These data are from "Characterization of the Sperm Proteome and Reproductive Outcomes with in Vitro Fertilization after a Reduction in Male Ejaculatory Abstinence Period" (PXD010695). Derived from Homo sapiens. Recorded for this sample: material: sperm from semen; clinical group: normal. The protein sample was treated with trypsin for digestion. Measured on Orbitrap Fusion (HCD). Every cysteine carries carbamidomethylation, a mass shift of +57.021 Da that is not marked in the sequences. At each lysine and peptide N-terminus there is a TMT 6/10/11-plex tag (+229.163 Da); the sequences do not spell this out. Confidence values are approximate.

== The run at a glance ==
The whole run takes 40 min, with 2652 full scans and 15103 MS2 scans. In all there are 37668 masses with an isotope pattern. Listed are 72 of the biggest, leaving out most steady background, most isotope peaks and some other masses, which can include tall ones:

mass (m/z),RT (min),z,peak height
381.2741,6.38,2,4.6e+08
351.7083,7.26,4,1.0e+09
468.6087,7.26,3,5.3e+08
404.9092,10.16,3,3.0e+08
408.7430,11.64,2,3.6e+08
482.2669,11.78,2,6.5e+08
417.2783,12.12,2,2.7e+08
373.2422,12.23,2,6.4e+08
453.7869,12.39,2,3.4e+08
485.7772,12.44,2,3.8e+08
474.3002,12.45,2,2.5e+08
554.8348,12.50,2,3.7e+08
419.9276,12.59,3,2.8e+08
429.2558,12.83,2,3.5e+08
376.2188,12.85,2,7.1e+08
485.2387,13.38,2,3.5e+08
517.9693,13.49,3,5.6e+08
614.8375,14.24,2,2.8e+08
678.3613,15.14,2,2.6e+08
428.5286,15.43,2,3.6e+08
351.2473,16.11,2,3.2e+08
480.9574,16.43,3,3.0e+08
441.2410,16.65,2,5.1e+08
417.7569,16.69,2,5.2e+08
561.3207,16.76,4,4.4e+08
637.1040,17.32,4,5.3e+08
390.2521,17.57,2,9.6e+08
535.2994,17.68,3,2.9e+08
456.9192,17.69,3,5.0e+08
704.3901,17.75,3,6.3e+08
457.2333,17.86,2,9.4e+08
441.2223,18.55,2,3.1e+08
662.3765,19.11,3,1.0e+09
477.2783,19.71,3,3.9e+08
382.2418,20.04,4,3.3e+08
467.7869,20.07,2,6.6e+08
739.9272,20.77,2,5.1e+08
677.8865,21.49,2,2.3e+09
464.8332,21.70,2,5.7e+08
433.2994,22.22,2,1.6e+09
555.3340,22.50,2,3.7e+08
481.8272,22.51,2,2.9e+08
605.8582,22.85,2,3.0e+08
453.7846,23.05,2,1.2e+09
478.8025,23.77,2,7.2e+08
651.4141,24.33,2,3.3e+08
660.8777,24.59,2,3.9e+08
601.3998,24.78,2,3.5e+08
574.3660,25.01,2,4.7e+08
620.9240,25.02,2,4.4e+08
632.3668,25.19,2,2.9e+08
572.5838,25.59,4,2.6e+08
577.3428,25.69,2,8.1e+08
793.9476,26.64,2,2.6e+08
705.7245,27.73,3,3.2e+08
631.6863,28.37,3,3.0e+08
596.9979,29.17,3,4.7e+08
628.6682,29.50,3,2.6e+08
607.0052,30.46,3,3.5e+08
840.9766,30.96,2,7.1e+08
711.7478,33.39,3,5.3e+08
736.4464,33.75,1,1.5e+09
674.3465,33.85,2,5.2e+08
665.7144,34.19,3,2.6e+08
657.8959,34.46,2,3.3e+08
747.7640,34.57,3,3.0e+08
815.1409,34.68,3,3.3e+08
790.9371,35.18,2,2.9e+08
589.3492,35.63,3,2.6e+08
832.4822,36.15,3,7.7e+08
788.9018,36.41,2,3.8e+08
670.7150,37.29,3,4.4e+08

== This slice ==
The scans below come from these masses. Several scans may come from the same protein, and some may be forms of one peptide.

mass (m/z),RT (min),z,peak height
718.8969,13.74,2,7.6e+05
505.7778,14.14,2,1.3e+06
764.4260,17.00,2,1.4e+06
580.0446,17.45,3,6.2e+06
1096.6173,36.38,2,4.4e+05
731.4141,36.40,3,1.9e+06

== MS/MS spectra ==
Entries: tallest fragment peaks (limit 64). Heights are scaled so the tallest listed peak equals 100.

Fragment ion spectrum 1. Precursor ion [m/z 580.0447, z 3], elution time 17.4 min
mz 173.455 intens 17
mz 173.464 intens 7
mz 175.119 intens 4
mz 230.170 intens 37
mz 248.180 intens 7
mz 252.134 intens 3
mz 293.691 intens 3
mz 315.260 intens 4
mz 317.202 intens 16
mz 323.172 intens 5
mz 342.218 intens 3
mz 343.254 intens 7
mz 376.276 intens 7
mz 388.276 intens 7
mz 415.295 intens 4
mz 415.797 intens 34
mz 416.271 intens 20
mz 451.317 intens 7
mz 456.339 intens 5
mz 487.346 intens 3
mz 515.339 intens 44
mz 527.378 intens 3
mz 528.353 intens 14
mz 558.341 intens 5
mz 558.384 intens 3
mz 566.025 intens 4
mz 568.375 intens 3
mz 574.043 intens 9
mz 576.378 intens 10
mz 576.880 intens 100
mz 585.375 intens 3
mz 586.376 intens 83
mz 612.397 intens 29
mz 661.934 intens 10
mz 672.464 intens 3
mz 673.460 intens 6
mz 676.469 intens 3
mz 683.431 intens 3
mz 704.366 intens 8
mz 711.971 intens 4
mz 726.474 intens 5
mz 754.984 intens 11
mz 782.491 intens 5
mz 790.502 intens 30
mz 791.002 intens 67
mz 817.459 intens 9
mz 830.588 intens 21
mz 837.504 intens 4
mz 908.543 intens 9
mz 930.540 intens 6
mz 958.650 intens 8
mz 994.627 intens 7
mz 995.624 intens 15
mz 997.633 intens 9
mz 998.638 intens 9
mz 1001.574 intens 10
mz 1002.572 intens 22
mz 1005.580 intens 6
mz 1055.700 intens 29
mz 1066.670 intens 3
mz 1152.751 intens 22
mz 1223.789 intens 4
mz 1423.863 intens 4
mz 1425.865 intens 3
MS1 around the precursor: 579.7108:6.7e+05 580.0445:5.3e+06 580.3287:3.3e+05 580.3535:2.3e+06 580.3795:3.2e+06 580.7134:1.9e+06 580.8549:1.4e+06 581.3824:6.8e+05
Labelled peaks: y1 = 376.28 | y3 = 830.59 | y3++ = 415.80 | y4++ = 451.32 | y5 = 958.65 | y6 = 1055.70 | y6++ = 528.35 | y7 = 1152.75 | y7++ = 576.88 | y8 = 1223.79 | y8++ = 612.40 | y9++ = 661.93 | b1 = 317.20 | b2 = 416.27 | b3 = 515.34 | b4 = 586.38 | b5 = 683.43 | b7 = 837.50 | b8 = 908.54 | a2 = 388.28 | a3 = 487.35 | a4 = 558.38 | prec-H2O+++ = 574.04 | internal PPG = 252.13 | internal APPG = 323.17 | tag ion = 230.17
Assignment: SVVAPPGAPKK 99%

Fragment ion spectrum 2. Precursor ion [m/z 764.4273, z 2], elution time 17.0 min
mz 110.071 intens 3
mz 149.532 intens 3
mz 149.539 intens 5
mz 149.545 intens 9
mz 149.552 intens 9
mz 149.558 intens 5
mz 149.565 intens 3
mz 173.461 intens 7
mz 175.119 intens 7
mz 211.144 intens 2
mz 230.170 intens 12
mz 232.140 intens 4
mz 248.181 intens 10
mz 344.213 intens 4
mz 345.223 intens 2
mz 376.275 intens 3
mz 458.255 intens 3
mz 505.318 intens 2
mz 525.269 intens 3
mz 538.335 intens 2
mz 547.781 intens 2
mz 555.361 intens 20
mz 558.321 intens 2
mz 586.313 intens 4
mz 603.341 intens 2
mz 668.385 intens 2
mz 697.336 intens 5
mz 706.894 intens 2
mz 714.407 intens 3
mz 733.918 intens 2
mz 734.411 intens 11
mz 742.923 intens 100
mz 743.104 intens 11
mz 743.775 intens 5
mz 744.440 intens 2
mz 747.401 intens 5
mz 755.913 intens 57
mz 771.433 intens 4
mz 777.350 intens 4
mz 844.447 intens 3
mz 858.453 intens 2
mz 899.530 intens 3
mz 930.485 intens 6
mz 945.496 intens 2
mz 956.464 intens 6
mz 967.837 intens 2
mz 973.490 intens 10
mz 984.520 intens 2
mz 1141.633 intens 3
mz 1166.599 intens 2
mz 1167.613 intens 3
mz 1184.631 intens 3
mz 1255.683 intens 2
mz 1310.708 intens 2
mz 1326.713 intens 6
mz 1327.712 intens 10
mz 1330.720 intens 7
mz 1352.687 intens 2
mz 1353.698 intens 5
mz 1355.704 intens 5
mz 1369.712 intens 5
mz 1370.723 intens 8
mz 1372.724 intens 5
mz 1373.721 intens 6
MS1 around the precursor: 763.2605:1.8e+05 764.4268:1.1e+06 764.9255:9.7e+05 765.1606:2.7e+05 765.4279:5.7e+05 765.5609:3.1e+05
Labelled peaks: nothing assigned
Assignment: not identified

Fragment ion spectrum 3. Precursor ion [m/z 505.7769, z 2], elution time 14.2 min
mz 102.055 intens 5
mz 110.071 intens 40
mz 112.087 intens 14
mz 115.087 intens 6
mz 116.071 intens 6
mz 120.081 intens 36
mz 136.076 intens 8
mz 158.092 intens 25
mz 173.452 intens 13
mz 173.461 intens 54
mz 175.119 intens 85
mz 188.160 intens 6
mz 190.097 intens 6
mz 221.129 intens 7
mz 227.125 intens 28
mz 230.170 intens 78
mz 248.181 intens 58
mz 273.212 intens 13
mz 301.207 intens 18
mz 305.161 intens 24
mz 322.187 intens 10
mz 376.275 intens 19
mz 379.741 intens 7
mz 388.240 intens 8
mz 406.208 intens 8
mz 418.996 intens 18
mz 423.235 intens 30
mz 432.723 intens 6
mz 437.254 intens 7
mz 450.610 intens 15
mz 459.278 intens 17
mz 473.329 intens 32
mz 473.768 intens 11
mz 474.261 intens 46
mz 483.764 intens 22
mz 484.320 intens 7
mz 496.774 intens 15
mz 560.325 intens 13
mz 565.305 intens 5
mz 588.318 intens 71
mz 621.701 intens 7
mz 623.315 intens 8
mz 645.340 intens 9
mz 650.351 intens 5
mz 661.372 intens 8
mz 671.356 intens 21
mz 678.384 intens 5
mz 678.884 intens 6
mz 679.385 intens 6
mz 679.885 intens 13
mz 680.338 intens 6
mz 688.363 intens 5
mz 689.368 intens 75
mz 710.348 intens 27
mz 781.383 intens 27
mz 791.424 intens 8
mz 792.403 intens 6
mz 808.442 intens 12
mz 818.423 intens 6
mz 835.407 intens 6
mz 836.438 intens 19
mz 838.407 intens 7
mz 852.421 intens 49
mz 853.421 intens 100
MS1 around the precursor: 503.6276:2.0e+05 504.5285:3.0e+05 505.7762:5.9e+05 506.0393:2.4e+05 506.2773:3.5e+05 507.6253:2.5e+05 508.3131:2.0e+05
Labelled peaks: y1 = 175.12 | y2 = 322.19 | y3 = 423.24 | y5 = 623.32 | y6 = 710.35 | b1 = 301.21 | b2 = 388.24 | b3 = 459.28 | b4 = 588.32 | b5 = 689.37 | b6 = 836.44 | y1-NH3 = 158.09 | y2-NH3 = 305.16 | y3-NH3 = 406.21 | b5-H2O = 671.36 | b6-H2O = 818.42 | a1 = 273.21 | a4 = 560.33 | a5 = 661.37 | a6 = 808.44 | prec-H2O++ = 496.77 | imm. E = 102.06 | imm. R-NH3 = 112.09 | imm. F = 120.08 | tag ion = 230.17
Assignment: ASAETFR 99%

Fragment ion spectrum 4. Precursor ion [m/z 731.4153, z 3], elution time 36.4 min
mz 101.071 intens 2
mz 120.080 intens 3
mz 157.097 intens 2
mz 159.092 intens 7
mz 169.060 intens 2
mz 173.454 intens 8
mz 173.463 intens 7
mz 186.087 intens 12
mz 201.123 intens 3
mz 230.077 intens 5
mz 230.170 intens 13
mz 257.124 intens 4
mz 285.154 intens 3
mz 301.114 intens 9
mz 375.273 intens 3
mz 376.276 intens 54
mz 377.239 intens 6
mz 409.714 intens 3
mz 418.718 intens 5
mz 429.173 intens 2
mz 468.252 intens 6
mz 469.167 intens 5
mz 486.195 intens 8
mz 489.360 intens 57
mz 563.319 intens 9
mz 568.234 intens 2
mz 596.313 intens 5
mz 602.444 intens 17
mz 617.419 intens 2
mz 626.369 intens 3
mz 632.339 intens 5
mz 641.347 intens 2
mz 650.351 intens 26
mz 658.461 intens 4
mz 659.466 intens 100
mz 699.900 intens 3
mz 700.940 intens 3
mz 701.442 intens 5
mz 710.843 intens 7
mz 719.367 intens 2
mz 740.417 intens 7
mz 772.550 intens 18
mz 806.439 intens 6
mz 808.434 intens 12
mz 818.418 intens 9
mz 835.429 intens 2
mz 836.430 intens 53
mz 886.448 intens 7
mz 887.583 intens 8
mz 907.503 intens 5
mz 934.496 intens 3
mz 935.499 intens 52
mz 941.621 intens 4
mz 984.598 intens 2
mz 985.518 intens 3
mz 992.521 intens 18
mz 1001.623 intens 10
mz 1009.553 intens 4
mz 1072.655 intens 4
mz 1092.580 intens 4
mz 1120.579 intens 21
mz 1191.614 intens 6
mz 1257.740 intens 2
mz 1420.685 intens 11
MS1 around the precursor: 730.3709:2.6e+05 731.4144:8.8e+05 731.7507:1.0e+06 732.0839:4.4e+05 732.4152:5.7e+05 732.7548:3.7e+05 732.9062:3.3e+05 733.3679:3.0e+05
Labelled peaks: y1 = 376.28 | y2 = 489.36 | y3 = 602.44 | y4 = 659.47 | y5 = 772.55 | y6 = 887.58 | y7 = 1001.62 | y8 = 1072.66 | y10 = 1257.74 | b1 = 377.24 | b2 = 563.32 | b3 = 650.35 | b4 = 836.43 | b5 = 935.50 | b6 = 992.52 | b7 = 1120.58 | b8 = 1191.61 | b10 = 1420.69 | y7-NH3 = 984.60 | b3-H2O = 632.34 | b4-H2O = 818.42 | a4 = 808.43 | a5 = 907.50 | a7 = 1092.58 | internal VG = 157.10 | internal GQ = 186.09 | internal ND = 230.08 | internal GQA = 257.12 | internal VGQ = 285.15 | internal AND = 301.11 | internal QAND = 429.17 | imm. Q = 101.07 | imm. F = 120.08 | imm. W = 159.09 | tag ion = 230.17
Assignment: FWSWVGQANDIGLLK 99%

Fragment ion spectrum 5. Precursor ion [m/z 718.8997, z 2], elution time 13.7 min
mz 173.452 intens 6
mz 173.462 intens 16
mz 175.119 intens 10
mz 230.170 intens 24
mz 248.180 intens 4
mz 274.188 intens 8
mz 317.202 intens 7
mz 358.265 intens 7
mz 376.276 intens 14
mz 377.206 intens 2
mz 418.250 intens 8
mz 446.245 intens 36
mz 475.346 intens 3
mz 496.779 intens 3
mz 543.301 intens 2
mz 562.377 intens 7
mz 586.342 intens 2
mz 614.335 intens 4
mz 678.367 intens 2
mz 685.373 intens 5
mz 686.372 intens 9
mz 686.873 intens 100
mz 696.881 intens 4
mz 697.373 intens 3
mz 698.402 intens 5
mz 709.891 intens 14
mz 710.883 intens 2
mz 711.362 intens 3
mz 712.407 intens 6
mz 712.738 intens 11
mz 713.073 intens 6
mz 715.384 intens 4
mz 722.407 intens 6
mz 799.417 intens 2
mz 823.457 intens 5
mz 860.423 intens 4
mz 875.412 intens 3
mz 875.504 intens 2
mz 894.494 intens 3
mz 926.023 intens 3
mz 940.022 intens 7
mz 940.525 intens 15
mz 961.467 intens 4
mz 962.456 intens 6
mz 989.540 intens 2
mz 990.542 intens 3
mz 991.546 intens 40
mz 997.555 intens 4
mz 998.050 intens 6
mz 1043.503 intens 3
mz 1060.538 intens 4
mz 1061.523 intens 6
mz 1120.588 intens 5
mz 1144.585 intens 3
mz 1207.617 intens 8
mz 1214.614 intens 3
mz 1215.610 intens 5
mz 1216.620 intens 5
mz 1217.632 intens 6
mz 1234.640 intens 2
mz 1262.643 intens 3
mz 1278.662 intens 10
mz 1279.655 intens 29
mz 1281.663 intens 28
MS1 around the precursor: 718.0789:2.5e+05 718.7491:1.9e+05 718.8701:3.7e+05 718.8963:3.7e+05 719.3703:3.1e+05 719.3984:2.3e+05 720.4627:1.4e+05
Labelled peaks: y1 = 376.28 | y2 = 475.35 | y3 = 562.38 | y4 = 722.41 | y5 = 823.46 | y6 = 894.49 | y7 = 991.55 | y8 = 1120.59 | b1 = 317.20 | b2 = 446.25 | b3 = 543.30 | b4 = 614.34 | b5 = 715.38 | b6 = 875.41 | b7 = 962.46 | b8 = 1061.52 | y1-H2O = 358.27 | b5-H2O = 697.37 | b8-H2O = 1043.50 | a2 = 418.25 | a4 = 586.34 | prec-H2O++ = 709.89 | tag ion = 230.17
Assignment: SEPATCSVK 90%

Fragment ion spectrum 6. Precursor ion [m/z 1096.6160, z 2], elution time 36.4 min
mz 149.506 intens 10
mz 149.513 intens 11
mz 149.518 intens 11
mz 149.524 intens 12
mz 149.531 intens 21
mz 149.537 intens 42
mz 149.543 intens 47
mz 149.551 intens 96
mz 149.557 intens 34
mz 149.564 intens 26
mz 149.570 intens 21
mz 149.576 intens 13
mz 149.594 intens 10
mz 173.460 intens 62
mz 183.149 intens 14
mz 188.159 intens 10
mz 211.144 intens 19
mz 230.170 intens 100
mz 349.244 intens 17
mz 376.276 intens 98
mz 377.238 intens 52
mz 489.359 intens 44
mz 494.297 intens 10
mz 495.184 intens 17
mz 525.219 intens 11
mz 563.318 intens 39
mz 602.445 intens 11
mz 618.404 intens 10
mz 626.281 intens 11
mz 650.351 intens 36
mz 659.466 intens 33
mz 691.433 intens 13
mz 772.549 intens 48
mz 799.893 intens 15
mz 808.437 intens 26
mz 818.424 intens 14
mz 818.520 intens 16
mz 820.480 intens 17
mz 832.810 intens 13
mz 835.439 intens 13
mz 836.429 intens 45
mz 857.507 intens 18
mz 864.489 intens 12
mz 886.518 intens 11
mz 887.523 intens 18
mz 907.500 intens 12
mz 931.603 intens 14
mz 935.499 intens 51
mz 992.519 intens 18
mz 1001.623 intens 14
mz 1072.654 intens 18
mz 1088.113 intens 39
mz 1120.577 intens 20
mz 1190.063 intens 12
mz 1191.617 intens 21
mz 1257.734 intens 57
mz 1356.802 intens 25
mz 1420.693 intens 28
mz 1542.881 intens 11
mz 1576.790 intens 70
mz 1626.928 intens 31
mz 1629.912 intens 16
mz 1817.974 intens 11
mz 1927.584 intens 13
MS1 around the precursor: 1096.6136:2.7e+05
Same neutral mass as scan 4, in a different charge state and at about the same time. Recurring here: that scan's y1, y2, y3, y4, y5, y7, y8 and y10.
Labelled peaks: y1 = 376.28 | y2 = 489.36 | y3 = 602.45 | y4 = 659.47 | y5 = 772.55 | y7 = 1001.62 | y8 = 1072.65 | y10 = 1257.73 | y11 = 1356.80 | y12 = 1542.88 | y13 = 1629.91 | b1 = 377.24 | b2 = 563.32 | b3 = 650.35 | b4 = 836.43 | b5 = 935.50 | b6 = 992.52 | b7 = 1120.58 | b8 = 1191.62 | b10 = 1420.69 | b4-H2O = 818.42 | a1 = 349.24 | a4 = 808.44 | a5 = 907.50 | prec-NH3++ = 1088.11 | tag ion = 230.17
Assignment: FWSWVGQANDIGLLK 99%

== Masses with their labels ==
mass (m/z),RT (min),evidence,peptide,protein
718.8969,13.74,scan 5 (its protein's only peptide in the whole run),SEPATCSVK,CFAP251 (rests on one peptide)
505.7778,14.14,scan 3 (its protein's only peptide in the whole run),ASAETFR,MFSD4B (rests on one peptide)
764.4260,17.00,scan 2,no label,-
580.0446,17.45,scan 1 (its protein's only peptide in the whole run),SVVAPPGAPKK,GSPT1 (rests on one peptide)
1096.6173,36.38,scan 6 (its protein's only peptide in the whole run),FWSWVGQANDIGLLK,PRSS50 (rests on one peptide)
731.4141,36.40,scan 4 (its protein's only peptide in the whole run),FWSWVGQANDIGLLK,PRSS50 (rests on one peptide)